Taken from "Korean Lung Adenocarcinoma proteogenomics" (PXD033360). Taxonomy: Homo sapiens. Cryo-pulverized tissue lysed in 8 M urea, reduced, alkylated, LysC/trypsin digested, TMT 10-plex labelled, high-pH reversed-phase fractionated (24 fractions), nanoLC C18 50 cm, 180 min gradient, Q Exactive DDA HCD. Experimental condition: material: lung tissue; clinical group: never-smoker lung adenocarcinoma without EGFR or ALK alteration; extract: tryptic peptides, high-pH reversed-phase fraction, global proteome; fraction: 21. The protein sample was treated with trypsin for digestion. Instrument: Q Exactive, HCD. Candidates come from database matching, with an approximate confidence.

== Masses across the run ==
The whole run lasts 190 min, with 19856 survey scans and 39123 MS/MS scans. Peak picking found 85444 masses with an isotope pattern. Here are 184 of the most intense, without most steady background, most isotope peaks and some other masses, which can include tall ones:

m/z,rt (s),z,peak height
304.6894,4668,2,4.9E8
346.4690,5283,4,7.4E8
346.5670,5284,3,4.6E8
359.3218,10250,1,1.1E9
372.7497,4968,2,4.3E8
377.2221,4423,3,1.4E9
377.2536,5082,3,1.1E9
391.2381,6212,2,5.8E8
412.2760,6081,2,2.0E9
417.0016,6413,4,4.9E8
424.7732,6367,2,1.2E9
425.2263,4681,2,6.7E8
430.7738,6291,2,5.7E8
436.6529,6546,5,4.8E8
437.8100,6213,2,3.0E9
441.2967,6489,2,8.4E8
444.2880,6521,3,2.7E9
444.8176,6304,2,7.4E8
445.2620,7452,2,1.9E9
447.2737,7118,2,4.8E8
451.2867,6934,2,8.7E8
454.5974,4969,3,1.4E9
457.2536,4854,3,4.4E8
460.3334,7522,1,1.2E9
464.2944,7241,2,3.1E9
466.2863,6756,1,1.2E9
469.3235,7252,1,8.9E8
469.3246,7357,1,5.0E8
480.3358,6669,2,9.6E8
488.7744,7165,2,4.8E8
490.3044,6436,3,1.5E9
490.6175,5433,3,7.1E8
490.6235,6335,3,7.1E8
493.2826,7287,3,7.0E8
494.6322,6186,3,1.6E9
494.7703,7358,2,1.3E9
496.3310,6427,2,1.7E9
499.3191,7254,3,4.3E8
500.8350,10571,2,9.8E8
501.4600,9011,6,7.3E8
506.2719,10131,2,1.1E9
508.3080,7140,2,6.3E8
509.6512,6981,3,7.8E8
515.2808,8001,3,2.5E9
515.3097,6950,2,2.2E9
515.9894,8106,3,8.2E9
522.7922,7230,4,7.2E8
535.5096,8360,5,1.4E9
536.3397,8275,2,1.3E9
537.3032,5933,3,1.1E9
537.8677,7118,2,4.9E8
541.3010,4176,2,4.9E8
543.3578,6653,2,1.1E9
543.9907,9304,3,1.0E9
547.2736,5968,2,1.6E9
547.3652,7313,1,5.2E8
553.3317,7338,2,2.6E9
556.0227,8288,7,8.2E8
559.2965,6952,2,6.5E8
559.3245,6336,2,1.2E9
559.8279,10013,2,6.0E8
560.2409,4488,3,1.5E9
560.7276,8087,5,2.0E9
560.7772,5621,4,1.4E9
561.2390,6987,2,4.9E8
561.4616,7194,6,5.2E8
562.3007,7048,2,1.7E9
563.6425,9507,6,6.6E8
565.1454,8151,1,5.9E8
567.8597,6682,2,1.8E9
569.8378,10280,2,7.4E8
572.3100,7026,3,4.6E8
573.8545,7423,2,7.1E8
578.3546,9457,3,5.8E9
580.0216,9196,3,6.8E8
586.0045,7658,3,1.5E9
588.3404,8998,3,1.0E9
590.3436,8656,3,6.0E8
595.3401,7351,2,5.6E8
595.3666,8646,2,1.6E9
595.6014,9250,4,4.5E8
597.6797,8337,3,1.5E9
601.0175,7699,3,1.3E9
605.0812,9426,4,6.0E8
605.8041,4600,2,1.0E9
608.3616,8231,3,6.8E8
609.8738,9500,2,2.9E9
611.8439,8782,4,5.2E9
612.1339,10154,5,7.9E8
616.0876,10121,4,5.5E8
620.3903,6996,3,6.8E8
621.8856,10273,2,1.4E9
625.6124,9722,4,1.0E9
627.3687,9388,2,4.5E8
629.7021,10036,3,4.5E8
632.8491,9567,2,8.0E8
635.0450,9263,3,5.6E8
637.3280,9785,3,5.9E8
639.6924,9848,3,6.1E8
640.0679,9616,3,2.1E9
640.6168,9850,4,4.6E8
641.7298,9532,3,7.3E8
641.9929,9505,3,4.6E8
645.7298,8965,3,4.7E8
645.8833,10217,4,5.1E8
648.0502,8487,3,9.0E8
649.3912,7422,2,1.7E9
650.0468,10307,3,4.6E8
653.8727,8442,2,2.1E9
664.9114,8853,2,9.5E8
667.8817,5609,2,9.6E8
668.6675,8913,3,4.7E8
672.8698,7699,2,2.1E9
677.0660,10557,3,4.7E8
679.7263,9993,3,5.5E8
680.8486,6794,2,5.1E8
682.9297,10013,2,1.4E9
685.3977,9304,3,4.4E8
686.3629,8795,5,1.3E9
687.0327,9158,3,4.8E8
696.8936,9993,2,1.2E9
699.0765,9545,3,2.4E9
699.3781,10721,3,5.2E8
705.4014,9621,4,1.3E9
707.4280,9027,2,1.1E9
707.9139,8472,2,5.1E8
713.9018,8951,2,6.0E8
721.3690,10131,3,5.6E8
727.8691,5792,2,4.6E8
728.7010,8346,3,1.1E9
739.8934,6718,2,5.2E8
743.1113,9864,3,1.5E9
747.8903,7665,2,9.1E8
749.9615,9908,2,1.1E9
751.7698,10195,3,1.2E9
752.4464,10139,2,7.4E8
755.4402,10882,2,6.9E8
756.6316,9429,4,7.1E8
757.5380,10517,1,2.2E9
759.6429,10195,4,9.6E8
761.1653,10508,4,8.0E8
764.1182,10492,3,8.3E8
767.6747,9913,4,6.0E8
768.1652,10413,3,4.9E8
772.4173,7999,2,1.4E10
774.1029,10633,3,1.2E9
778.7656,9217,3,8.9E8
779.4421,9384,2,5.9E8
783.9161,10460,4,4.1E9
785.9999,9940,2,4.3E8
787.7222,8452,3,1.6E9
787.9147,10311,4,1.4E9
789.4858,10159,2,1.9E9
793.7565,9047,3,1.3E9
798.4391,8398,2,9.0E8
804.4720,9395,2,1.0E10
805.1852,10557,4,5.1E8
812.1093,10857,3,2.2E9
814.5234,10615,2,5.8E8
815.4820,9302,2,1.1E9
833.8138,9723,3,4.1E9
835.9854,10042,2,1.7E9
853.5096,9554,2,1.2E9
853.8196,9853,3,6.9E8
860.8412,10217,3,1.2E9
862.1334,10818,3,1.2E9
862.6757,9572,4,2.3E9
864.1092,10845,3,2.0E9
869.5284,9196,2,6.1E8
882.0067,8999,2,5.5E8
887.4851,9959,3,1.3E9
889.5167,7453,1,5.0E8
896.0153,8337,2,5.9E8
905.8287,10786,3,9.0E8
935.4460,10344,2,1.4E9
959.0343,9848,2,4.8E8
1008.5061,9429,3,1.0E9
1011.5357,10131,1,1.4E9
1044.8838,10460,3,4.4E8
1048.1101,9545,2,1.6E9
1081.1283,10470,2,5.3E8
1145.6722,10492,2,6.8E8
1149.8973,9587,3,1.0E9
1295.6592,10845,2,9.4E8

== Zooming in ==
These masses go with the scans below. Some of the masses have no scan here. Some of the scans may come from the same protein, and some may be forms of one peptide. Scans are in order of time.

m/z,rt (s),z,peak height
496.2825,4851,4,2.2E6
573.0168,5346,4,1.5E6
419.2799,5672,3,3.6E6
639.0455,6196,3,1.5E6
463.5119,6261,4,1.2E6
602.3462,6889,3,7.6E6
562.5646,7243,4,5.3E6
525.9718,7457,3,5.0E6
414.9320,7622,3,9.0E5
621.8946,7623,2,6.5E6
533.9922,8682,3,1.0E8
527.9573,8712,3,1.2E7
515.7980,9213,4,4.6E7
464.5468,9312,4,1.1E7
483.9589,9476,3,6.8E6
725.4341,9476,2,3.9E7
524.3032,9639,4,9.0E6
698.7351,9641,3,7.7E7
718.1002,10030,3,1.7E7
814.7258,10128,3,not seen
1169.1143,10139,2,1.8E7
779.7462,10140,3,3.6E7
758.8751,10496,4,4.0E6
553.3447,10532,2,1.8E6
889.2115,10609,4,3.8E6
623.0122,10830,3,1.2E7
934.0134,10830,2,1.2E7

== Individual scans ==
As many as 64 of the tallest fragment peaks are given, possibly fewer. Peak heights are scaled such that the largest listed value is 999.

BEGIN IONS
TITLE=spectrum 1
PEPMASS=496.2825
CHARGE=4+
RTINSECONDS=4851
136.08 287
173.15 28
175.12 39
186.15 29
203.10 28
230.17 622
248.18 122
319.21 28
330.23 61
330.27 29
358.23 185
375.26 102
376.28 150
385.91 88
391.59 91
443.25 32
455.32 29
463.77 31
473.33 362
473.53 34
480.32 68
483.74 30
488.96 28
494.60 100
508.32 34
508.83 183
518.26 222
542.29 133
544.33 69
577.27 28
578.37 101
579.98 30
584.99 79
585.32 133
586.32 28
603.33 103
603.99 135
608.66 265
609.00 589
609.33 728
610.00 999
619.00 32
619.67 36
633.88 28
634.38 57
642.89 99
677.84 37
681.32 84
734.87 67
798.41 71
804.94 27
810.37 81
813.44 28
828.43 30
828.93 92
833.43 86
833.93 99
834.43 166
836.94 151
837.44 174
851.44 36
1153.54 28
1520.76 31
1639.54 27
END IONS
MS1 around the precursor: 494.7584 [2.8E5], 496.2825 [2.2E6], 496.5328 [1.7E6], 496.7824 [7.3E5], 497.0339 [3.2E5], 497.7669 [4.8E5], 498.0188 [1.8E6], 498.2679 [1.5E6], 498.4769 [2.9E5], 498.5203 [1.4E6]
Ranked matches:
1. (+229.16)-QC(+57.02)YERGEK(+229.16)PK(+229.16) 0.99
Assigned peaks: 376.28: y1 +K(+229.16) | 473.33: y2 +P | 480.32: y4 2+ +EK(+229.16) | 508.83: y5 2+ +G | 391.59: y6 3+ +R | 488.96: y8 3+ +YE | 358.23: b1 +(+229.16)-Q | 518.26: b2 +C(+57.02) | 681.32: b3 +Y | 810.37: b4 +E | 483.74: b5 2+ +R | 455.32: y2-H2O | 578.37: y6-NH3 2+ | 642.89: y7-NH3 2+ | 330.23: a1 | 544.33: internal-GEK(+229.16) | 136.08: imm. Y | 230.17: cleaved tag

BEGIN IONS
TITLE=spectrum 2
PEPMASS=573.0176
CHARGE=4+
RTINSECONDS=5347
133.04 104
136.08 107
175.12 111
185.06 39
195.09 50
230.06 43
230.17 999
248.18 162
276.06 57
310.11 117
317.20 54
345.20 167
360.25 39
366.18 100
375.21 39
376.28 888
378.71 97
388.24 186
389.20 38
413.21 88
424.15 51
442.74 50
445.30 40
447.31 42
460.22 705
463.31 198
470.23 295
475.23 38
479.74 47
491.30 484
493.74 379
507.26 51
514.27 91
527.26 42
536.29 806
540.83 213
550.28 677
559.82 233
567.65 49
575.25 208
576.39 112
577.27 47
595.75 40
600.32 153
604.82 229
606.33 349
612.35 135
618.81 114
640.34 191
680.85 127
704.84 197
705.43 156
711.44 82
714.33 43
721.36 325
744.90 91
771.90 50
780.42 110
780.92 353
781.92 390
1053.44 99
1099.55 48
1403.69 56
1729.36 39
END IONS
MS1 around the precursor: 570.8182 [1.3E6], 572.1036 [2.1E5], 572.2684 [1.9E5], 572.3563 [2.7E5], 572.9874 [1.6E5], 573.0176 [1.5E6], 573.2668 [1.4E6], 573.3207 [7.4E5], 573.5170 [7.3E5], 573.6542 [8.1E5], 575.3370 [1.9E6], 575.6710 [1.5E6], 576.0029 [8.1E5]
Ranked matches:
1. (+229.16)-DDDRTPGLHGDC(+57.02)DDDK(+229.16) 0.99
Assigned peaks: 376.28: y1 +K(+229.16) | 491.30: y2 +D | 606.33: y3 +D | 721.36: y4 +D | 1053.44: y7 +GDC(+57.02) | 595.75: y8 2+ +H | 345.20: b1 +(+229.16)-D | 460.22: b2 +D | 575.25: b3 +D | 366.18: b4 2+ +R | 493.74: b7 2+ +TPG | 1099.55: b8 +L | 550.28: b8 2+ | 618.81: b9 2+ +H | 704.84: b11 2+ +GD | 470.23: b11 3+ | 714.33: b4-NH3 | 317.20: a1 | 195.09: internal-HG | 276.06: internal-DC(+57.02) | 310.11: internal-HGD | 577.27: internal-PGLHGD | 133.04: imm. C(cam) | 230.17: cleaved tag

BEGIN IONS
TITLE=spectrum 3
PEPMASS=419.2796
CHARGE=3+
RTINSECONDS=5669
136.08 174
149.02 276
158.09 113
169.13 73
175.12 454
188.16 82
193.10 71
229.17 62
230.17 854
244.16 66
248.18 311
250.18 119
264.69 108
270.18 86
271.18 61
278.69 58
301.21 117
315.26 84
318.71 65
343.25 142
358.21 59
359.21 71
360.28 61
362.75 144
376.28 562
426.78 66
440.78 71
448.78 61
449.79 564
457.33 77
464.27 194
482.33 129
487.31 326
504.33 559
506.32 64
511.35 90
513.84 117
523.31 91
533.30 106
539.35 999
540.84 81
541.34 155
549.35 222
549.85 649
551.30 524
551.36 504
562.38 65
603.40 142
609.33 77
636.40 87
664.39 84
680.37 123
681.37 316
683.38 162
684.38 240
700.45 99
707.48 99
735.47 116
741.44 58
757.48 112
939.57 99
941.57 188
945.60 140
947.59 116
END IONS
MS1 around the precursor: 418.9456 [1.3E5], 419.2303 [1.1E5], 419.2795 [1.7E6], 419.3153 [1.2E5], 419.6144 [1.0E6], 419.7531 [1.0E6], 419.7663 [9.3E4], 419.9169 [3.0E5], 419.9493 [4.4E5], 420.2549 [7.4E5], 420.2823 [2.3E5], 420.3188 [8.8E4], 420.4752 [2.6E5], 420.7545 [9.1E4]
Ranked matches:
1. (+229.16)-LRGPVQK(+229.16) 0.99
Assigned peaks: 376.28: y1 +K(+229.16) | 504.33: y2 +Q | 603.40: y3 +V | 700.45: y4 +P | 757.48: y5 +G | 343.25: b1 +(+229.16)-L | 250.18: b2 2+ +R | 278.69: b3 2+ +G | 440.78: b6 2+ +PVQ | 487.31: y2-NH3 | 244.16: y2-NH3 2+ | 448.78: y6-NH3 2+ | 482.33: b2-NH3 | 539.35: b3-NH3 | 270.18: b3-NH3 2+ | 636.40: b4-NH3 | 318.71: b4-NH3 2+ | 735.47: b5-NH3 | 315.26: a1 | 230.17: cleaved tag

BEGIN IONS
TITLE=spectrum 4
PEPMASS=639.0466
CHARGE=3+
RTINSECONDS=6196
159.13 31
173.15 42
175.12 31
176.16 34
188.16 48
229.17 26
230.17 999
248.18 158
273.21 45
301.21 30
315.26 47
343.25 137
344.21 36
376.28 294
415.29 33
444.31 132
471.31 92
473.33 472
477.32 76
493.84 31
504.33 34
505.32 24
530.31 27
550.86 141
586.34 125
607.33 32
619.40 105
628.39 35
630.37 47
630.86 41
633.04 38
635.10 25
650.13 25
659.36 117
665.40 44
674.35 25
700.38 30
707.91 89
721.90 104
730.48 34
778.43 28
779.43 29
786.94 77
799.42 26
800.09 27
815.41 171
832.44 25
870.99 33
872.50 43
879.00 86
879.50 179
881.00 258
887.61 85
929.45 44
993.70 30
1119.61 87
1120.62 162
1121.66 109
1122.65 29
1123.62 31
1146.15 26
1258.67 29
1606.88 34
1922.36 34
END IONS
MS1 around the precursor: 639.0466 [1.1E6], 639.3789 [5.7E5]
Ranked matches:
1. (+229.16)-IQN(+0.98)NDNVGK(+229.16)PK(+229.16) 0.99
Assigned peaks: 376.28: y1 +K(+229.16) | 473.33: y2 +P | 887.61: y4 +GK(+229.16) | 444.31: y4 2+ | 493.84: y5 2+ +V | 550.86: y6 2+ +N | 665.40: y8 2+ +ND | 786.94: y10 2+ +QN(+0.98) | 343.25: b1 +(+229.16)-I | 471.31: b2 +Q | 586.34: b3 +N(+0.98) | 700.38: b4 +N | 815.41: b5 +D | 929.45: b6 +N | 721.90: b9 2+ +VGK(+229.16) | 778.43: y10-NH3 2+ | 315.26: a1 | 633.04: p-H2O 3+ | 628.39: internal-NVGK(+229.16) | 230.17: cleaved tag

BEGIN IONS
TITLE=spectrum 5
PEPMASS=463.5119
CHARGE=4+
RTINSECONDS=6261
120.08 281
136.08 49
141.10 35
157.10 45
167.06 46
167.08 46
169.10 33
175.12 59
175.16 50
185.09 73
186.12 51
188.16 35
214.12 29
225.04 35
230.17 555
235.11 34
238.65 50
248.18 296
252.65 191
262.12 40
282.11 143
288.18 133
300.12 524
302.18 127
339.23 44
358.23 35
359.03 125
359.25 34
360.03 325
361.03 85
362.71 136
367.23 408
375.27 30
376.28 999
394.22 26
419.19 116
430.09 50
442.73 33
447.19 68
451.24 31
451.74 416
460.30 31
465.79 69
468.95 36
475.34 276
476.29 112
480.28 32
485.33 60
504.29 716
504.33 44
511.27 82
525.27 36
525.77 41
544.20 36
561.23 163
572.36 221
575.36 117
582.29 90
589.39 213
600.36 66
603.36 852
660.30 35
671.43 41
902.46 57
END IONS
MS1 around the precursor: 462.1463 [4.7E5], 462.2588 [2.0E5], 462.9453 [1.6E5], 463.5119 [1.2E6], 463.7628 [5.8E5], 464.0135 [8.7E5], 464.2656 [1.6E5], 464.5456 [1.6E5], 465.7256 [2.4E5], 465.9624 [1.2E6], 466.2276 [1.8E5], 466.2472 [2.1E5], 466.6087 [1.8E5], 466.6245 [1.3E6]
Ranked matches:
1. (+229.16)-HHVPSDFNVNVK(+229.16) 0.99
Assigned peaks: 376.28: y1 +K(+229.16) | 475.34: y2 +V | 589.39: y3 +N | 367.23: b1 +(+229.16)-H | 504.29: b2 +H | 252.65: b2 2+ | 603.36: b3 +V | 302.18: b3 2+ | 394.22: b5 2+ +PS | 902.46: b6 +D | 451.74: b6 2+ | 525.27: b7 2+ +F | 582.29: b8 2+ +N | 359.25: y1-NH3 | 572.36: y3-NH3 | 671.43: y4-NH3 | 442.73: b6-H2O 2+ | 339.23: a1 | 476.29: a2 | 575.36: a3 | 157.10: internal-PS-CO | 167.08: internal-PS-H2O | 185.09: internal-PS | 186.12: internal-NV-CO | 214.12: internal-NV | 262.12: internal-FN | 282.11: internal-PSD-H2O | 300.12: internal-PSD | 447.19: internal-PSDF | 561.23: internal-PSDFN | 660.30: internal-PSDFNV | 120.08: imm. F | 230.17: cleaved tag | 525.77: b7 2+ 13C

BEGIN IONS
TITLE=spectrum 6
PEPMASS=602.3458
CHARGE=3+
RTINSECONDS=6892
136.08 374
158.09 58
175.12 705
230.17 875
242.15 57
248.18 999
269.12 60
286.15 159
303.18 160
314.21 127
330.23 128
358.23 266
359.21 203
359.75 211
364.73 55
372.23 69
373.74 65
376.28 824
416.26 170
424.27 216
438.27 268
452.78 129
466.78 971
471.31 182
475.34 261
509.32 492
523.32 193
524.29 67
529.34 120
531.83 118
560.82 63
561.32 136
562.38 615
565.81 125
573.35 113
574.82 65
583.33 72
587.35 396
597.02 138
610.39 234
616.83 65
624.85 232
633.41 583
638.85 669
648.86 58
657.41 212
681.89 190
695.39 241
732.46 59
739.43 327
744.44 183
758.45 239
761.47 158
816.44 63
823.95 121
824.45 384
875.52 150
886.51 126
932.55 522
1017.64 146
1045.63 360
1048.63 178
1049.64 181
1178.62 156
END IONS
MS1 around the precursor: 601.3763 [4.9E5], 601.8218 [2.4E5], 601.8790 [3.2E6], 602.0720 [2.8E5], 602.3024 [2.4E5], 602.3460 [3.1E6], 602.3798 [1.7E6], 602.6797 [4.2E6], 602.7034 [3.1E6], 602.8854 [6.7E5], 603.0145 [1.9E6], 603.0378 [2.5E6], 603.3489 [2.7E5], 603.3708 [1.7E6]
Ranked matches:
1. (+229.16)-GAIREYQTQLIQR 0.99
Assigned peaks: 175.12: y1 +R | 303.18: y2 +Q | 416.26: y3 +I | 529.34: y4 +L | 657.41: y5 +Q | 758.45: y6 +T | 886.51: y7 +Q | 1178.62: y9 +EY | 358.23: b2 +(+229.16)-GA | 471.31: b3 +I | 314.21: b4 2+ +R | 524.29: b7 2+ +EYQ | 574.82: b8 2+ +T | 638.85: b9 2+ +Q | 695.39: b10 2+ +L | 158.09: y1-NH3 | 286.15: y2-NH3 | 610.39: b4-NH3 | 739.43: b5-NH3 | 565.81: b8-H2O 2+ | 330.23: a2 | 136.08: imm. Y | 230.17: cleaved tag

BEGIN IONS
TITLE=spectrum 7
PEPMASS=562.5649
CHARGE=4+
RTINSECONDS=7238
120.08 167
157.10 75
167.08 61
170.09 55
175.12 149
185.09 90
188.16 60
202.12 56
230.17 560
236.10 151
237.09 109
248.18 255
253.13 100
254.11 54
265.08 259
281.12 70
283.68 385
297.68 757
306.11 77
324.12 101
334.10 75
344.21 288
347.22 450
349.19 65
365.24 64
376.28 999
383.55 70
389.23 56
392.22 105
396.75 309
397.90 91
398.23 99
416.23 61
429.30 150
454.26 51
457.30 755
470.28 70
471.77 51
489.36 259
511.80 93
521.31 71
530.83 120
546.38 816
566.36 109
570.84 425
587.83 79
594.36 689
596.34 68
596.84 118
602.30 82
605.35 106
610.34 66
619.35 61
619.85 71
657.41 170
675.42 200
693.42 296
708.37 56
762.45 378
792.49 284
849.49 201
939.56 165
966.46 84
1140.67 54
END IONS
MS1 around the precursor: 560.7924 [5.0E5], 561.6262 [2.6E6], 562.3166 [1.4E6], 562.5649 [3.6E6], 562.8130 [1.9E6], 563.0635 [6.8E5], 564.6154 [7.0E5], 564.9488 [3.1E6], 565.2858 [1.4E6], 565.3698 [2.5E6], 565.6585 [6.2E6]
Ranked matches:
1. (+229.16)-NLHVVFTM(+15.99)NPSSEGLK(+229.16) 0.90
Assigned peaks: 376.28: y1 +K(+229.16) | 489.36: y2 +L | 546.38: y3 +G | 675.42: y4 +E | 762.45: y5 +S | 849.49: y6 +S | 344.21: b1 +(+229.16)-N | 457.30: b2 +L | 594.36: b3 +H | 297.68: b3 2+ | 693.42: b4 +V | 347.22: b4 2+ | 792.49: b5 +V | 396.75: b5 2+ | 939.56: b6 +F | 470.28: b6 2+ | 657.41: y4-H2O | 511.80: b7-H2O 2+ | 429.30: a2 | 566.36: a3 | 157.10: internal-PS-CO | 167.08: internal-PS-H2O | 185.09: internal-PS | 120.08: imm. F | 230.17: cleaved tag

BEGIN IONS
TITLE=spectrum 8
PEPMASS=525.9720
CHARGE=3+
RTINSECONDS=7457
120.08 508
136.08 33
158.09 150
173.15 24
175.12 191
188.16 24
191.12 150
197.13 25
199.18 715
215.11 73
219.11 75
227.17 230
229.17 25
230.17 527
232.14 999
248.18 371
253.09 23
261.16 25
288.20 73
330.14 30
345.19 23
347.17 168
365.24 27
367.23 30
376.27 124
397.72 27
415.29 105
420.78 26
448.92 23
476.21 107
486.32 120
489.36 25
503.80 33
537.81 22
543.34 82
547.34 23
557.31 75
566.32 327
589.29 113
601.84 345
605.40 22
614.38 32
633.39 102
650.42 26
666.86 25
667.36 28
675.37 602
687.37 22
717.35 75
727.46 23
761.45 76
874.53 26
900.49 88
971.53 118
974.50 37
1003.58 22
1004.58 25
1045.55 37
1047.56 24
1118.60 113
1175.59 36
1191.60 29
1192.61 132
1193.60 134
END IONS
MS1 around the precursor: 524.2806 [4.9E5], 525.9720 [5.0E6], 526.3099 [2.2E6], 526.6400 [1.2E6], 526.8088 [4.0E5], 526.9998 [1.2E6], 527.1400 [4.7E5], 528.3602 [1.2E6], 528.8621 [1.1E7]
Ranked matches:
1. LIFAGK(+229.16)QLEDGR 0.99
Assigned peaks: 175.12: y1 +R | 232.14: y2 +G | 347.17: y3 +D | 476.21: y4 +E | 589.29: y5 +L | 717.35: y6 +Q | 537.81: y7 2+ +K(+229.16) | 566.32: y8 2+ +G | 601.84: y9 2+ +A | 675.37: y10 2+ +F | 227.17: b2 +LI | 158.09: y1-NH3 | 215.11: y2-NH3 | 330.14: y3-NH3 | 557.31: y8-H2O 2+ | 666.86: y10-NH3 2+ | 199.18: a2 | 191.12: internal-FA-CO | 219.11: internal-FA | 261.16: internal-IF | 415.29: internal-GK(+229.16) | 486.32: internal-K(+229.16)Q | 543.34: internal-GK(+229.16)Q | 614.38: internal-AGK(+229.16)Q | 633.39: internal-FAGK(+229.16) | 120.08: imm. F | 230.17: cleaved tag | 667.36: y10-NH3 2+ 13C

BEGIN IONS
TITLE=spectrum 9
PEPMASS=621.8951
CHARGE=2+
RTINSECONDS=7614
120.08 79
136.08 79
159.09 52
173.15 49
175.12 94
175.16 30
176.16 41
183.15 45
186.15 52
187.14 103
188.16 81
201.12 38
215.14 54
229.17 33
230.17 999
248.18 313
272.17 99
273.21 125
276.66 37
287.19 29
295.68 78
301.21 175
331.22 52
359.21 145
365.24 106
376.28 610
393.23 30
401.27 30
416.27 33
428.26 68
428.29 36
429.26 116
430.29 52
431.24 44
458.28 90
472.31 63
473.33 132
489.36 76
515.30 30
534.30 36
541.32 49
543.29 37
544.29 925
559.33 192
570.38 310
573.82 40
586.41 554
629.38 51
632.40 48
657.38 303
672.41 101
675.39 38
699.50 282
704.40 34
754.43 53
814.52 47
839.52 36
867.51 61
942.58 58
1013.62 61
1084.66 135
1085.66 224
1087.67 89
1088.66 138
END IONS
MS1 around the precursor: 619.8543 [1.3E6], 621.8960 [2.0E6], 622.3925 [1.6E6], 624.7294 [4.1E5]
Ranked matches:
1. (+229.16)-AQDLPLK(+229.16) 0.99
Assigned peaks: 376.28: y1 +K(+229.16) | 489.36: y2 +L | 586.41: y3 +P | 699.50: y4 +L | 814.52: y5 +D | 942.58: y6 +Q | 301.21: b1 +(+229.16)-A | 429.26: b2 +Q | 544.29: b3 +D | 657.38: b4 +L | 754.43: b5 +P | 867.51: b6 +L | 273.21: a1 | 401.27: a2 | 629.38: a4 | 839.52: a6 | 230.17: cleaved tag

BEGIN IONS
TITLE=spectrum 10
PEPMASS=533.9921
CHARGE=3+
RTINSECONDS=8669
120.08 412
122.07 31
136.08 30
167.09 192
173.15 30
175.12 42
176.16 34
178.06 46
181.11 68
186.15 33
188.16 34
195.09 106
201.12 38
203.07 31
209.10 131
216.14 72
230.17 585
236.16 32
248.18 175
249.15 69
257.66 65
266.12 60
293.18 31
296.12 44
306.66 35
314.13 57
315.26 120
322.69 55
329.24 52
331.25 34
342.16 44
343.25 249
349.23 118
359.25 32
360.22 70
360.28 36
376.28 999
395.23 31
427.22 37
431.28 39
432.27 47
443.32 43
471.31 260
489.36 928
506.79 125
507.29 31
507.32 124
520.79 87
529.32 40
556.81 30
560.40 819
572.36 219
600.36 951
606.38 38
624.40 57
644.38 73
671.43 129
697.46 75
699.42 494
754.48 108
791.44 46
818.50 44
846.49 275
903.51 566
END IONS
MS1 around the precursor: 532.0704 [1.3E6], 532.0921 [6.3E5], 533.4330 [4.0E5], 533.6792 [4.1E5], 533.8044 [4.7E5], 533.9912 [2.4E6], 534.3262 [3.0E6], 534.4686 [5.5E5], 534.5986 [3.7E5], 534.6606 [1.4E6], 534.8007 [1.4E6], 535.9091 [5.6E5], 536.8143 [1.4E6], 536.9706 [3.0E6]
Ranked matches:
1. (+229.16)-LQEVFGHAIK(+229.16) 0.99
Assigned peaks: 376.28: y1 +K(+229.16) | 489.36: y2 +I | 560.40: y3 +A | 697.46: y4 +H | 349.23: y4 2+ | 754.48: y5 +G | 343.25: b1 +(+229.16)-L | 471.31: b2 +Q | 600.36: b3 +E | 699.42: b4 +V | 846.49: b5 +F | 903.51: b6 +G | 520.79: b7 2+ +H | 359.25: y1-NH3 | 315.26: a1 | 443.32: a2 | 572.36: a3 | 671.43: a4 | 818.50: a5 | 167.09: internal-GH-CO | 181.11: internal-HA-CO | 195.09: internal-GH | 209.10: internal-HA | 266.12: internal-GHA | 342.16: internal-FGH | 120.08: imm. F | 230.17: cleaved tag

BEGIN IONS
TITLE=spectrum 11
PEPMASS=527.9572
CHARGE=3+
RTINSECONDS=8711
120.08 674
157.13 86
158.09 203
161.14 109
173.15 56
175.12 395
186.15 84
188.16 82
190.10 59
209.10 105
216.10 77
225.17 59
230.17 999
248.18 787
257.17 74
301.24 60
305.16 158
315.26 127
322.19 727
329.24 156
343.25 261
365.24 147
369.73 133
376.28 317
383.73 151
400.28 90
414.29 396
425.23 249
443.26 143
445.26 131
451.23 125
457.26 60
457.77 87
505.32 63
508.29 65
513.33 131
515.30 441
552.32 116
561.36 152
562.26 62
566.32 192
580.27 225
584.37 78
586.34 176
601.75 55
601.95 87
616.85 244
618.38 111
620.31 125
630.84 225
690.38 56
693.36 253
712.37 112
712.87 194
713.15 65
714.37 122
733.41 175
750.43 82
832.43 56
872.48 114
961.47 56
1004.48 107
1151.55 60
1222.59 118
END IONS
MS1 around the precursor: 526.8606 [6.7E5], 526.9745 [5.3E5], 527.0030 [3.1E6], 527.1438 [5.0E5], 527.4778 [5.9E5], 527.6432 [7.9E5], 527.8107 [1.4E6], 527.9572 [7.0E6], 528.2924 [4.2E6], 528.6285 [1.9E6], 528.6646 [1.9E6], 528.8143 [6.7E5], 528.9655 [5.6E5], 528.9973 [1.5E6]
Ranked matches:
1. (+229.16)-IAFGDRLEEFR 0.99
Assigned peaks: 175.12: y1 +R | 322.19: y2 +F | 451.23: y3 +E | 580.27: y4 +E | 693.36: y5 +L | 425.23: y6 2+ +R | 620.31: y10 2+ | 343.25: b1 +(+229.16)-I | 414.29: b2 +A | 561.36: b3 +F | 618.38: b4 +G | 733.41: b5 +D | 445.26: b6 2+ +R | 566.32: b8 2+ +LE | 630.84: b9 2+ +E | 158.09: y1-NH3 | 305.16: y2-NH3 | 562.26: y4-H2O | 832.43: y6-NH3 | 1004.48: y8-NH3 | 1151.55: y9-NH3 | 1222.59: y10-NH3 | 872.48: b6-NH3 | 315.26: a1 | 120.08: imm. F | 230.17: cleaved tag

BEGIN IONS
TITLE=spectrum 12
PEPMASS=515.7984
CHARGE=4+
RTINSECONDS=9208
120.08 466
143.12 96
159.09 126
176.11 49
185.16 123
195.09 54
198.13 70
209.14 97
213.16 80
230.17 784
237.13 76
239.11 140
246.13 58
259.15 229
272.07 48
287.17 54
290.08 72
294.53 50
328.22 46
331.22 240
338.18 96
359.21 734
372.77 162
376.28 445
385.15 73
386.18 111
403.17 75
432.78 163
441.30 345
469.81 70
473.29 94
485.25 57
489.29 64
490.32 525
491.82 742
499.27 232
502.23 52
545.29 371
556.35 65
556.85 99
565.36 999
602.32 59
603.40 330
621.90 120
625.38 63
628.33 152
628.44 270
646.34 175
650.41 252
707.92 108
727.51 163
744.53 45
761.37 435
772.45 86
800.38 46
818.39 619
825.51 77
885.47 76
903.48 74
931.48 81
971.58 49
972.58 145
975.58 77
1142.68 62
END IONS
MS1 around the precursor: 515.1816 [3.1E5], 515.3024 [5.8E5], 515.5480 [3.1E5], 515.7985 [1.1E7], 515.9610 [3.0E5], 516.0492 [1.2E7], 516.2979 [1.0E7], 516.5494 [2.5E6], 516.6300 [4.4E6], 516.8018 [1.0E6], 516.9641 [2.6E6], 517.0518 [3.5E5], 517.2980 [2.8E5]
Ranked matches:
1. (+229.16)-EWTDGLFTHVLRK(+229.16) 0.99
Assigned peaks: 376.28: y1 +K(+229.16) | 744.53: y4 +VLR | 372.77: y4 2+ | 441.30: y5 2+ +H | 294.53: y5 3+ | 491.82: y6 2+ +T | 328.22: y6 3+ | 565.36: y7 2+ +F | 621.90: y8 2+ +L | 650.41: y9 2+ +G | 707.92: y10 2+ +D | 359.21: b1 +(+229.16)-E | 545.29: b2 +W | 646.34: b3 +T | 761.37: b4 +D | 818.39: b5 +G | 931.48: b6 +L | 628.44: y3-NH3 | 727.51: y4-NH3 | 432.78: y5-NH3 2+ | 556.35: y7-H2O 2+ | 556.85: y7-NH3 2+ | 628.33: b3-H2O | 800.38: b5-H2O | 331.22: a1 | 903.48: a6 | 185.16: internal-VL-CO | 209.14: internal-HV-CO | 213.16: internal-VL | 237.13: internal-HV | 239.11: internal-TH | 338.18: internal-THV | 386.18: internal-FTH | 485.25: internal-FTHV | 120.08: imm. F | 159.09: imm. W | 230.17: cleaved tag

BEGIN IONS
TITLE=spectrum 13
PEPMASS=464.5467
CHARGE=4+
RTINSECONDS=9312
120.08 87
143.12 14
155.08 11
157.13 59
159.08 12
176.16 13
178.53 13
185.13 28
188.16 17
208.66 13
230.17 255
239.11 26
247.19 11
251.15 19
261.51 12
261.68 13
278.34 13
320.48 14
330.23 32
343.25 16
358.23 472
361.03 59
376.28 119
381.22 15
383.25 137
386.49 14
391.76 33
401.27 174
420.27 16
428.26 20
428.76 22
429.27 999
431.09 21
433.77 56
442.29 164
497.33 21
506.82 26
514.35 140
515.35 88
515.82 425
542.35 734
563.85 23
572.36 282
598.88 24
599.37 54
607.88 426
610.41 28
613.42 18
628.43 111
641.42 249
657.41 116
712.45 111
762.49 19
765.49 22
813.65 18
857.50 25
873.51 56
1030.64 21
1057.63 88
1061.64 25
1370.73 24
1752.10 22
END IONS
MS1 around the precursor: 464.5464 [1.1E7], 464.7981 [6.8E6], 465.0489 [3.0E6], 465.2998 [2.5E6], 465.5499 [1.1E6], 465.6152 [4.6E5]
Ranked matches:
1. (+229.16)-QALVAIFTHLRK(+229.16) 0.99
Assigned peaks: 376.28: y1 +K(+229.16) | 391.76: y4 2+ +HLR | 261.51: y4 3+ | 442.29: y5 2+ +T | 1030.64: y6 +F | 515.82: y6 2+ | 572.36: y7 2+ +I | 607.88: y8 2+ +A | 657.41: y9 2+ +V | 358.23: b1 +(+229.16)-Q | 429.27: b2 +A | 542.35: b3 +L | 641.42: b4 +V | 712.45: b5 +A | 515.35: y2-NH3 | 628.43: y3-NH3 | 765.49: y4-NH3 | 383.25: y4-NH3 2+ | 433.77: y5-NH3 2+ | 506.82: y6-H2O 2+ | 563.85: y7-NH3 2+ | 598.88: y8-H2O 2+ | 599.37: y8-NH3 2+ | 330.23: a1 | 401.27: a2 | 514.35: a3 | 613.42: a4 | 157.13: internal-AL-CO | 185.13: internal-AL | 239.11: internal-TH | 251.15: internal-HL | 120.08: imm. F | 230.17: cleaved tag

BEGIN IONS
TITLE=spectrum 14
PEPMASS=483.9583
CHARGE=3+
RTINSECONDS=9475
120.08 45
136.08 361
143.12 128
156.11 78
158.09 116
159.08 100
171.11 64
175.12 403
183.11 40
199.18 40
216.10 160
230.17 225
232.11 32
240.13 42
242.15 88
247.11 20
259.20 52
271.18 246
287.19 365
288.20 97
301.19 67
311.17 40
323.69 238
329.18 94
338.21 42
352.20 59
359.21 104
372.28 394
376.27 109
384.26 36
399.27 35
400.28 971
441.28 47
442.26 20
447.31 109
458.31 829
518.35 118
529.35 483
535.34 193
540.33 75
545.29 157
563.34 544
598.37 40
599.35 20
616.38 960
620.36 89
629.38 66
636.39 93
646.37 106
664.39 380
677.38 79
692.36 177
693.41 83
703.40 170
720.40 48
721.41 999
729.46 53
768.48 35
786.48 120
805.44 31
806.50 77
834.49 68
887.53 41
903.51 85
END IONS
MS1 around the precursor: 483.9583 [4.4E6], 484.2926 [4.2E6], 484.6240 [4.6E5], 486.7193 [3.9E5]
Ranked matches:
1. (+229.16)-GIYTGLSAGLLR 0.99
Assigned peaks: 175.12: y1 +R | 288.20: y2 +L | 458.31: y4 +GL | 529.35: y5 +A | 616.38: y6 +S | 729.46: y7 +L | 786.48: y8 +G | 887.53: y9 +T | 287.19: b1 +(+229.16)-G | 400.28: b2 +I | 563.34: b3 +Y | 664.39: b4 +T | 721.41: b5 +G | 834.49: b6 +L | 158.09: y1-NH3 | 271.18: y2-NH3 | 384.26: y3-NH3 | 441.28: y4-NH3 | 598.37: y6-H2O | 599.35: y6-NH3 | 768.48: y8-H2O | 646.37: b4-H2O | 703.40: b5-H2O | 903.51: b7-H2O | 259.20: a1 | 372.28: a2 | 535.34: a3 | 636.39: a4 | 693.41: a5 | 806.50: a6 | 143.12: internal-GL-CO | 159.08: internal-TG | 171.11: internal-GL | 216.10: internal-SAG | 242.15: internal-AGL | 329.18: internal-GLSA | 136.08: imm. Y | 230.17: cleaved tag

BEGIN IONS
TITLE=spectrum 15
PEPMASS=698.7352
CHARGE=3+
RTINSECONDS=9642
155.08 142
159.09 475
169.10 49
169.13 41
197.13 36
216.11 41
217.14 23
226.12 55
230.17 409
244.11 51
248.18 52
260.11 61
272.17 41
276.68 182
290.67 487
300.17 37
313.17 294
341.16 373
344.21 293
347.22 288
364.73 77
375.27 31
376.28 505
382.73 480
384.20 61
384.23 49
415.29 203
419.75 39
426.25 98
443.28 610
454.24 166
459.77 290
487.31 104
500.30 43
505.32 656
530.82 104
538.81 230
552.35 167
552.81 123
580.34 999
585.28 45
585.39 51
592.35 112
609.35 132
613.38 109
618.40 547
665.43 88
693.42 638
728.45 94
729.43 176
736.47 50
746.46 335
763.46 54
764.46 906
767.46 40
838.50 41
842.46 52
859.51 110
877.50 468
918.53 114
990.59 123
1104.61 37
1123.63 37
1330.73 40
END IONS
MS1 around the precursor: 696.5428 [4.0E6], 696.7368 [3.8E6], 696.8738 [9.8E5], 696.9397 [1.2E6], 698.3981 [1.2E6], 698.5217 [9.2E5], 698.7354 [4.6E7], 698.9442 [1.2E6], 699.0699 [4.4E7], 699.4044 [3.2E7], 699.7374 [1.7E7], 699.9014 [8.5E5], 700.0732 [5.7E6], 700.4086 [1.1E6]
Ranked matches:
1. (+229.16)-NVHLAPGWLMQLEK(+229.16) 0.99
Assigned peaks: 376.28: y1 +K(+229.16) | 505.32: y2 +E | 618.40: y3 +L | 746.46: y4 +Q | 877.50: y5 +M | 990.59: y6 +L | 1330.73: y9 +PGW | 344.21: b1 +(+229.16)-N | 443.28: b2 +V | 580.34: b3 +H | 290.67: b3 2+ | 693.42: b4 +L | 347.22: b4 2+ | 764.46: b5 +A | 382.73: b5 2+ | 918.53: b7 +PG | 459.77: b7 2+ | 1104.61: b8 +W | 552.81: b8 2+ | 609.35: b9 2+ +L | 487.31: y2-H2O | 728.45: y4-H2O | 729.43: y4-NH3 | 364.73: y4-H2O 2+ | 415.29: a2 | 552.35: a3 | 665.43: a4 | 736.47: a5 | 155.08: internal-PG | 169.10: internal-AP | 216.11: internal-GW-CO | 226.12: internal-APG | 244.11: internal-GW | 260.11: internal-MQ | 272.17: internal-WL-CO | 300.17: internal-WL | 341.16: internal-PGW | 454.24: internal-PGWL | 585.28: internal-PGWLM | 159.09: imm. W | 230.17: cleaved tag
Likely co-fragmented peptide: (+229.16)-GVNLPGAAVDLPAVSEK(+229.16) (3+), giving 500.30: b3 | 592.35: y3 | 613.38: b4 | 767.46: b6 | 838.50: b7 | 859.51: y6 | 1123.63: b10

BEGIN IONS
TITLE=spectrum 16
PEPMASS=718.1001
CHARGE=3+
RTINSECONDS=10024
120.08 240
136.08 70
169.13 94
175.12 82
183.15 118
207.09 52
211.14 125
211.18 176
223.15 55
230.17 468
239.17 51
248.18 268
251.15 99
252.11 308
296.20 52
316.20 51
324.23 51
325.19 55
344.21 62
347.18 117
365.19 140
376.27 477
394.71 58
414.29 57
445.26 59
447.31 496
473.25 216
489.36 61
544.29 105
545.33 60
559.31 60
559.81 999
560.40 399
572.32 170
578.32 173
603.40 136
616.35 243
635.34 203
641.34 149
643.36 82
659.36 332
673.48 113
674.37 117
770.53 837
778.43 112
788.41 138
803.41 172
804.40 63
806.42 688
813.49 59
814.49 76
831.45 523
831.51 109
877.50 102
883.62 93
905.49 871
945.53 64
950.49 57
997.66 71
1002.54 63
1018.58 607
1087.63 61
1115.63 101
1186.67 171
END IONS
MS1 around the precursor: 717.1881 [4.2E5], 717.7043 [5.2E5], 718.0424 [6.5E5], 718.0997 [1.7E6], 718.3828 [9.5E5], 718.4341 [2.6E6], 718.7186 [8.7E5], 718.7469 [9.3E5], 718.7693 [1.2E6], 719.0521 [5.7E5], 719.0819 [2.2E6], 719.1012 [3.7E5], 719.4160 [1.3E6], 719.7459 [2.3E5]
Ranked matches:
1. (+229.16)-NEVSFVIHNLPIIAK(+229.16) 0.99
Assigned peaks: 376.27: y1 +K(+229.16) | 447.31: y2 +A | 560.40: y3 +I | 673.48: y4 +I | 770.53: y5 +P | 883.62: y6 +L | 997.66: y7 +N | 344.21: b1 +(+229.16)-N | 473.25: b2 +E | 572.32: b3 +V | 659.36: b4 +S | 806.42: b5 +F | 905.49: b6 +V | 1018.58: b7 +I | 578.32: b8 2+ +H | 635.34: b9 2+ +N | 831.51: y13-H2O 2+ | 641.34: b4-H2O | 788.41: b5-H2O | 445.26: a2 | 778.43: a5 | 877.50: a6 | 183.15: internal-LP-CO | 211.14: internal-LP | 223.15: internal-IH-CO | 251.15: internal-IH | 252.11: internal-HN | 324.23: internal-LPI | 325.19: internal-NLP | 365.19: internal-IHN | 120.08: imm. F | 230.17: cleaved tag

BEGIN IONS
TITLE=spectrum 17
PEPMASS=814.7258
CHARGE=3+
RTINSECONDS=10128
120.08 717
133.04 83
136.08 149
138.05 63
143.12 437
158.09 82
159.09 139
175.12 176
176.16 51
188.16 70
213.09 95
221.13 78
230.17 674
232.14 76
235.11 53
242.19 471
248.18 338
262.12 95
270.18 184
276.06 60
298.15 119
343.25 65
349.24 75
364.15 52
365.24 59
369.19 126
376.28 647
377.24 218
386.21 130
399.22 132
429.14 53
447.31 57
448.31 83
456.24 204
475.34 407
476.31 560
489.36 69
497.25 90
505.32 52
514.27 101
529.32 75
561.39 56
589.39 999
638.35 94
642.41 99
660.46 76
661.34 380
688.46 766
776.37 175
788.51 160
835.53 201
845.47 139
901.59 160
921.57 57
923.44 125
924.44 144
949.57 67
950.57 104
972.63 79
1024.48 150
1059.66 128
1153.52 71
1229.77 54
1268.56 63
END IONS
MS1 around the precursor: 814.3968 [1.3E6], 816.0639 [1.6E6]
Ranked matches:
1. (+229.16)-FVLVFNC(+57.02)DETFDFQAM(+15.99)GR with an M+1 precursor 0.75
2. another sequence or form 0.25
Assigned peaks: 175.12: y1 +R | 232.14: y2 +G | 377.24: b1 +(+229.16)-F | 476.31: b2 +V | 589.39: b3 +L | 688.46: b4 +V | 835.53: b5 +F | 949.57: b6 +N | 158.09: y1-NH3 | 386.21: y4-CH4SO | 514.27: y5-CH4SO | 661.34: y6-CH4SO | 776.37: y7-CH4SO | 923.44: y8-CH4SO | 1024.48: y9-CH4SO | 1153.52: y10-CH4SO | 1268.56: y11-CH4SO | 349.24: a1 | 448.31: a2 | 561.39: a3 | 660.46: a4 | 921.57: a6 | 364.15: internal-TFD | 120.08: imm. F | 133.04: imm. C(cam) | 230.17: cleaved tag | 924.44: y8-CH4SO 13C | 950.57: b6 13C

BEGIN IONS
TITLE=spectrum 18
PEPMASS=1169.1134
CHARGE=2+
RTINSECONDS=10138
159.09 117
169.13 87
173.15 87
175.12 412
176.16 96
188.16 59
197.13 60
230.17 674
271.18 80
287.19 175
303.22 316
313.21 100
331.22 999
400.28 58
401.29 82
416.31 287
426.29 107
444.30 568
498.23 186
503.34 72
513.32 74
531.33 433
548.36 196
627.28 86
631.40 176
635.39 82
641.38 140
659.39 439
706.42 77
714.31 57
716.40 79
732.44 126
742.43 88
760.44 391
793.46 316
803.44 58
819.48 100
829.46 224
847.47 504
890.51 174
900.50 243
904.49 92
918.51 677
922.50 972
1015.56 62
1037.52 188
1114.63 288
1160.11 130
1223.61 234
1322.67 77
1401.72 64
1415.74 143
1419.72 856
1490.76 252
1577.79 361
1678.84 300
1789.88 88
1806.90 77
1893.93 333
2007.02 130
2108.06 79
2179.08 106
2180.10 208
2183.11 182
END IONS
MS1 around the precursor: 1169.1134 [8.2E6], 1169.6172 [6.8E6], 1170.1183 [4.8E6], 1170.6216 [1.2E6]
Ranked matches:
1. (+229.16)-TISQTSAPVWDESASFLIR 0.99
Assigned peaks: 175.12: y1 +R | 401.29: y3 +LI | 548.36: y4 +F | 635.39: y5 +S | 706.42: y6 +A | 793.46: y7 +S | 922.50: y8 +E | 1037.52: y9 +D | 1223.61: y10 +W | 1322.67: y11 +V | 1419.72: y12 +P | 1490.76: y13 +A | 1577.79: y14 +S | 1678.84: y15 +T | 1806.90: y16 +Q | 1893.93: y17 +S | 2007.02: y18 +I | 331.22: b1 +(+229.16)-T | 444.30: b2 +I | 531.33: b3 +S | 659.39: b4 +Q | 760.44: b5 +T | 847.47: b6 +S | 918.51: b7 +A | 1015.56: b8 +P | 1114.63: b9 +V | 1415.74: b11 +WD | 1789.88: b15 | 271.18: y2-NH3 | 904.49: y8-H2O | 1401.72: y12-H2O | 426.29: b2-H2O | 513.32: b3-H2O | 641.38: b4-H2O | 742.43: b5-H2O | 829.46: b6-H2O | 900.50: b7-H2O | 303.22: a1 | 416.31: a2 | 503.34: a3 | 631.40: a4 | 732.44: a5 | 819.48: a6 | 890.51: a7 | 1160.11: p-H2O 2+ | 169.13: internal-PV-CO | 197.13: internal-PV | 498.23: internal-PVWD | 627.28: internal-PVWDE | 714.31: internal-PVWDES | 159.09: imm. W | 230.17: cleaved tag

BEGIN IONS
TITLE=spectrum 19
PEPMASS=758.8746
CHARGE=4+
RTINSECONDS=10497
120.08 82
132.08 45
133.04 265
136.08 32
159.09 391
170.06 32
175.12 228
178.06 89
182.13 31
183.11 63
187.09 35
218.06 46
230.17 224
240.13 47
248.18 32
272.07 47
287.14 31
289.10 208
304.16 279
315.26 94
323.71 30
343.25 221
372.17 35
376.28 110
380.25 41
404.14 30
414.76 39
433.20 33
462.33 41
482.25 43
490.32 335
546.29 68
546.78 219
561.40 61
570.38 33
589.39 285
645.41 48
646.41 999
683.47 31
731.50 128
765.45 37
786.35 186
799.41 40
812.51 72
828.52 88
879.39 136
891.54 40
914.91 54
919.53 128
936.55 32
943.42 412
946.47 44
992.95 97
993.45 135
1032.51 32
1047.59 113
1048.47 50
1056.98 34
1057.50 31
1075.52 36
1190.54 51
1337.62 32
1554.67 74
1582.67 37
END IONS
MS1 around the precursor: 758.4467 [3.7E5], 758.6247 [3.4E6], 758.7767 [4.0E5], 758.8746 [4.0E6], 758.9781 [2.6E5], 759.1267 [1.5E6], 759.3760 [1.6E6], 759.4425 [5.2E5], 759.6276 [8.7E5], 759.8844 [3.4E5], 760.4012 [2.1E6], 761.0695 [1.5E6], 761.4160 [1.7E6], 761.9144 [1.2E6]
Ranked matches:
1. (+229.16)-IFVGLC(+57.02)QVGAWGC(+57.02)FDEFNRLEER with an M+1 precursor 0.99
Assigned peaks: 175.12: y1 +R | 304.16: y2 +E | 433.20: y3 +E | 546.29: y4 +L | 482.25: y7 2+ +FNR | 546.78: y8 2+ +E | 786.35: y12 2+ | 879.39: y13 2+ +W | 914.91: y14 2+ +A | 943.42: y15 2+ +G | 992.95: y16 2+ +V | 1056.98: y17 2+ +Q | 343.25: b1 +(+229.16)-I | 490.32: b2 +F | 589.39: b3 +V | 646.41: b4 +G | 919.53: b6 +LC(+57.02) | 1047.59: b7 +Q | 287.14: y2-NH3 | 799.41: y6-NH3 | 946.47: y7-NH3 | 1075.52: y8-NH3 | 1190.54: y9-NH3 | 1337.62: y10-NH3 | 1554.67: y12-NH3 | 1048.47: y17-NH3 2+ | 315.26: a1 | 462.33: a2 | 561.40: a3 | 891.54: a6 | 218.06: internal-GC(+57.02) | 289.10: internal-C(+57.02)Q | 372.17: internal-GAWG | 404.14: internal-WGC(+57.02) | 120.08: imm. F | 133.04: imm. C(cam) | 159.09: imm. W | 230.17: cleaved tag | 993.45: y16 2+ 13C

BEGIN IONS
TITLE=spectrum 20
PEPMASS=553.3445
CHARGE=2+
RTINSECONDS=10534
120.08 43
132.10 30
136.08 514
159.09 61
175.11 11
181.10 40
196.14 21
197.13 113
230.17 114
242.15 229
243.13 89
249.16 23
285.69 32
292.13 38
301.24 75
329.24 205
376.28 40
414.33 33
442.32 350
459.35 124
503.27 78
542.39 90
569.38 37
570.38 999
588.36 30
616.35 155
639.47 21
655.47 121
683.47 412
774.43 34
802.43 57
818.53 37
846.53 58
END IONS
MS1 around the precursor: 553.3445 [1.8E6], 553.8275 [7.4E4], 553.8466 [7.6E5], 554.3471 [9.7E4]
Ranked matches:
1. (+229.16)-VLQLYQI 0.99
Assigned peaks: 132.10: y1 +I | 329.24: b1 +(+229.16)-V | 442.32: b2 +L | 570.38: b3 +Q | 683.47: b4 +L | 846.53: b5 +Y | 242.15: y2-H2O | 243.13: y2-NH3 | 301.24: a1 | 414.33: a2 | 542.39: a3 | 655.47: a4 | 818.53: a5 | 292.13: internal-YQ | 136.08: imm. Y | 230.17: cleaved tag

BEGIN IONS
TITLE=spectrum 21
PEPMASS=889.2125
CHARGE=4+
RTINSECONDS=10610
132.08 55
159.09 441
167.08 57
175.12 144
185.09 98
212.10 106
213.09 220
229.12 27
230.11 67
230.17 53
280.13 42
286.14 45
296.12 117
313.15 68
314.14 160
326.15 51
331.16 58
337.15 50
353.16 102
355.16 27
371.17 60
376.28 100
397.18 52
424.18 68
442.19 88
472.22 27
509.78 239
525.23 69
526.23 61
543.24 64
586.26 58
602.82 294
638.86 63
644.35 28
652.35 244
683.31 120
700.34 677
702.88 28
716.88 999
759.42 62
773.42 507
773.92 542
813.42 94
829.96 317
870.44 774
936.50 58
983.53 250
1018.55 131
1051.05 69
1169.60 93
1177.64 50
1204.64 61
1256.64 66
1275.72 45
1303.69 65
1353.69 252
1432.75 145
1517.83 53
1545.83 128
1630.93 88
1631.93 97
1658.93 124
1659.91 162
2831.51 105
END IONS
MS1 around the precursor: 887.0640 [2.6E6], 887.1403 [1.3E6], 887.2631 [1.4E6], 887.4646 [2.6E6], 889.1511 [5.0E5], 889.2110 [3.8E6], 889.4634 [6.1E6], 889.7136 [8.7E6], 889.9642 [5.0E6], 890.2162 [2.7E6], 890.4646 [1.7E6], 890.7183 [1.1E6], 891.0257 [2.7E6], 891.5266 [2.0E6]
Ranked matches:
1. (+229.16)-REEFVQWVELLPDTQTPSWLGLPNNAER 0.99
Assigned peaks: 175.12: y1 +R | 700.34: y6 | 813.42: y7 +L | 870.44: y8 +G | 983.53: y9 +L | 1169.60: y10 +W | 1256.64: y11 +S | 1353.69: y12 +P | 644.35: b3 +(+229.16)-REE | 1018.55: b6 +FVQ | 509.78: b6 2+ | 1204.64: b7 +W | 602.82: b7 2+ | 1303.69: b8 +V | 652.35: b8 2+ | 1432.75: b9 +E | 716.88: b9 2+ | 1545.83: b10 +L | 773.42: b10 2+ | 1658.93: b11 +L | 829.96: b11 2+ | 472.22: y4-NH3 | 586.26: y5-NH3 | 683.31: y6-NH3 | 1517.83: a10 | 1630.93: a11 | 167.08: internal-PS-H2O | 185.09: internal-PS | 212.10: internal-PN | 213.09: internal-PD | 229.12: internal-VE | 230.11: internal-TQ | 286.14: internal-TPS | 296.12: internal-PDT-H2O | 313.15: internal-TQT-H2O | 314.14: internal-PDT | 326.15: internal-PNN | 331.16: internal-TQT | 353.16: internal-PSW-H2O | 371.17: internal-PSW | 397.18: internal-PNNA | 442.19: internal-PDTQ | 526.23: internal-PNNAE | 543.24: internal-PDTQT | 159.09: imm. W | 230.17: cleaved tag | 773.92: b10 2+ 13C | 1631.93: a11 13C

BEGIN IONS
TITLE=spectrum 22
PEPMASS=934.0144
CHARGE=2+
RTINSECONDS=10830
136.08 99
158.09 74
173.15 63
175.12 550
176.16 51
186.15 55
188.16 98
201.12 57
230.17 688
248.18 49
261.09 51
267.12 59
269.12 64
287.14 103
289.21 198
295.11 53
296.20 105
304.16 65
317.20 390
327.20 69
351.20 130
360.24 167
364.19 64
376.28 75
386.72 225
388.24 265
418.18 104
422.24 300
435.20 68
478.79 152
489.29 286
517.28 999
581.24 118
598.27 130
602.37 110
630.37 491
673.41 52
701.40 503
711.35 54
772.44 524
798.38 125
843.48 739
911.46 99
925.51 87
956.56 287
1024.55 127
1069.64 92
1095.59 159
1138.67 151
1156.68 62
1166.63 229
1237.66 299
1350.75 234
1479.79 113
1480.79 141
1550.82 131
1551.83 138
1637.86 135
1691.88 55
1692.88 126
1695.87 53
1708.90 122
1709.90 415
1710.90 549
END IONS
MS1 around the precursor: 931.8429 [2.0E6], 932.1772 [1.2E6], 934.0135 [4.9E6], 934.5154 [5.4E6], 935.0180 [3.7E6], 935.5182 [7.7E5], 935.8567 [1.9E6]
Ranked matches:
1. (+229.16)-SAELAAALLSIYMER 0.99
Assigned peaks: 175.12: y1 +R | 304.16: y2 +E | 435.20: y3 +M | 598.27: y4 +Y | 711.35: y5 +I | 798.38: y6 +S | 911.46: y7 +L | 1024.55: y8 +L | 1095.59: y9 +A | 1166.63: y10 +A | 1237.66: y11 +A | 1350.75: y12 +L | 1479.79: y13 +E | 1550.82: y14 +A | 317.20: b1 +(+229.16)-S | 388.24: b2 +A | 517.28: b3 +E | 630.37: b4 +L | 701.40: b5 +A | 772.44: b6 +A | 843.48: b7 +A | 956.56: b8 +L | 1069.64: b9 +L | 1156.68: b10 +S | 158.09: y1-NH3 | 287.14: y2-NH3 | 418.18: y3-NH3 | 581.24: y4-NH3 | 1138.67: b10-H2O | 289.21: a1 | 360.24: a2 | 489.29: a3 | 602.37: a4 | 673.41: a5 | 925.51: p-NH3 2+ | 201.12: internal-LS | 261.09: internal-ME | 267.12: internal-YM-CO | 295.11: internal-YM | 327.20: internal-LAAA | 364.19: internal-SIY | 136.08: imm. Y | 230.17: cleaved tag | 1480.79: y13 13C | 1551.83: y14 13C

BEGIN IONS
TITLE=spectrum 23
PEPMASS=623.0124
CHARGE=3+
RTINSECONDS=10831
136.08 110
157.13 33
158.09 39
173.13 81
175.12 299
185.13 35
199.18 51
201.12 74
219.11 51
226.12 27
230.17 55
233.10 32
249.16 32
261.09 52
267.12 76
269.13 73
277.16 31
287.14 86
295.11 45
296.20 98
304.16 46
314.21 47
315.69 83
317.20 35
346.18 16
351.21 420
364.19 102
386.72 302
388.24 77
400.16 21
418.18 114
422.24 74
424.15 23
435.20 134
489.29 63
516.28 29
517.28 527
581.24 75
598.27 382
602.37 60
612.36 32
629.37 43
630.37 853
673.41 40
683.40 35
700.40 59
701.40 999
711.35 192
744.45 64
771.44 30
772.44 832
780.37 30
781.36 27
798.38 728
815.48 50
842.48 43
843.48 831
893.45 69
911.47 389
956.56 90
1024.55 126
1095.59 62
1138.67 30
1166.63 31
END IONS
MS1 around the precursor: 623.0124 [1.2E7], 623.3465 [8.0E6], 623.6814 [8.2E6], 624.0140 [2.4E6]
Same neutral mass as scan 22, in a different charge state and at about the same time. Shared peaks include scan 22's y3, y4, y5, y6, y7, y8, y9 and y10.
Ranked matches:
1. (+229.16)-SAELAAALLSIYMER 0.99
Assigned peaks: 175.12: y1 +R | 304.16: y2 +E | 435.20: y3 +M | 598.27: y4 +Y | 711.35: y5 +I | 798.38: y6 +S | 911.47: y7 +L | 1024.55: y8 +L | 1095.59: y9 +A | 1166.63: y10 +A | 317.20: b1 +(+229.16)-S | 388.24: b2 +A | 517.28: b3 +E | 630.37: b4 +L | 701.40: b5 +A | 772.44: b6 +A | 843.48: b7 +A | 956.56: b8 +L | 158.09: y1-NH3 | 287.14: y2-NH3 | 418.18: y3-NH3 | 581.24: y4-NH3 | 780.37: y6-H2O | 893.45: y7-H2O | 612.36: b4-H2O | 683.40: b5-H2O | 1138.67: b10-H2O | 489.29: a3 | 602.37: a4 | 673.41: a5 | 744.45: a6 | 815.48: a7 | 157.13: internal-LA-CO | 173.13: internal-LS-CO | 185.13: internal-LA | 201.12: internal-LS | 233.10: internal-ME-CO | 249.16: internal-IY-CO | 261.09: internal-ME | 267.12: internal-YM-CO | 277.16: internal-IY | 295.11: internal-YM | 296.20: internal-LLS-H2O | 314.21: internal-LLS | 346.18: internal-SIY-H2O | 364.19: internal-SIY | 424.15: internal-YME | 136.08: imm. Y | 230.17: cleaved tag

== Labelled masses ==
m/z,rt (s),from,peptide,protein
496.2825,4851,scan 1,(+229.16)-QC(+57.02)YERGEK(+229.16)PK(+229.16),DYNC1H1
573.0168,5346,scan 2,(+229.16)-DDDRTPGLHGDC(+57.02)DDDK(+229.16),ZFPL1
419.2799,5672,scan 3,(+229.16)-LRGPVQK(+229.16),EPB41L5
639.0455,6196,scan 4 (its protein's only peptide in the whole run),(+229.16)-IQN(+0.98)NDNVGK(+229.16)PK(+229.16),SRSF4 (rests on one peptide)
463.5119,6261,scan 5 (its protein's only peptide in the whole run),(+229.16)-HHVPSDFNVNVK(+229.16),"KRT23 (or a close relative), a contaminant (rests on one peptide)"
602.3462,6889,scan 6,(+229.16)-GAIREYQTQLIQR,DYNC1H1
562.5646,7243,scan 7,(+229.16)-NLHVVFTM(+15.99)NPSSEGLK(+229.16),DYNC1H1
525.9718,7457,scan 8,LIFAGK(+229.16)QLEDGR,RPS27A (or a close relative)
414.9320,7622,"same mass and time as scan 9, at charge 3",(+229.16)-AQDLPLK(+229.16),ESYT1
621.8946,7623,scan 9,(+229.16)-AQDLPLK(+229.16),ESYT1
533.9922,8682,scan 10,(+229.16)-LQEVFGHAIK(+229.16),RARS1
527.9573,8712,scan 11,(+229.16)-IAFGDRLEEFR,PRDX4
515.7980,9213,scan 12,(+229.16)-EWTDGLFTHVLRK(+229.16),DYNC1H1
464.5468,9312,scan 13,(+229.16)-QALVAIFTHLRK(+229.16),DYNC1H1
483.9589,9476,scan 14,(+229.16)-GIYTGLSAGLLR,SLC25A11
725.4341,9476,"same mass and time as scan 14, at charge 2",(+229.16)-GIYTGLSAGLLR,SLC25A11
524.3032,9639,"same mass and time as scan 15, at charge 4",(+229.16)-NVHLAPGWLMQLEK(+229.16),DYNC1H1
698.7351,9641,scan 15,(+229.16)-NVHLAPGWLMQLEK(+229.16),DYNC1H1
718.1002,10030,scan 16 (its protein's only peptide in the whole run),(+229.16)-NEVSFVIHNLPIIAK(+229.16),SEPHS2 (rests on one peptide)
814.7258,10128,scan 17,(+229.16)-FVLVFNC(+57.02)DETFDFQAM(+15.99)GR with an M+1 precursor (uncertain),"DYNC1H1, if the peptide is right"
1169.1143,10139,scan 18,(+229.16)-TISQTSAPVWDESASFLIR,ESYT1
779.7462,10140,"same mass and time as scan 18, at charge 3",(+229.16)-TISQTSAPVWDESASFLIR,ESYT1
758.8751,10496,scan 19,(+229.16)-IFVGLC(+57.02)QVGAWGC(+57.02)FDEFNRLEER with an M+1 precursor,DYNC1H1
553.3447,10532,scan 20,(+229.16)-VLQLYQI,DYNC1H1
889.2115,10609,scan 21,(+229.16)-REEFVQWVELLPDTQTPSWLGLPNNAER,DYNC1H1
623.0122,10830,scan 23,(+229.16)-SAELAAALLSIYMER,ESYT1
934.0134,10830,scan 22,(+229.16)-SAELAAALLSIYMER,ESYT1

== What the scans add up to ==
- Scans 1, 6, 7, 12, 13, 15, 19, 20 and 21: 9 peptides of Cytoplasmic dynein 1 heavy chain 1 (DYNC1H1, Q14204). These scans cover residues 219-228, 355-366, 599-611, 1944-1966, 2207-2213, 2274-2286, 3061-3076, 4098-4111 and 4302-4329 of its 4646 residues. Scan 17 may belong here too.
- Scans 9, 18, 22 and 23: 3 peptides of Extended synaptotagmin-1 (ESYT1, Q9BSJ8). These scans cover residues 487-493, 792-806 and 836-854 of its 1104 residues.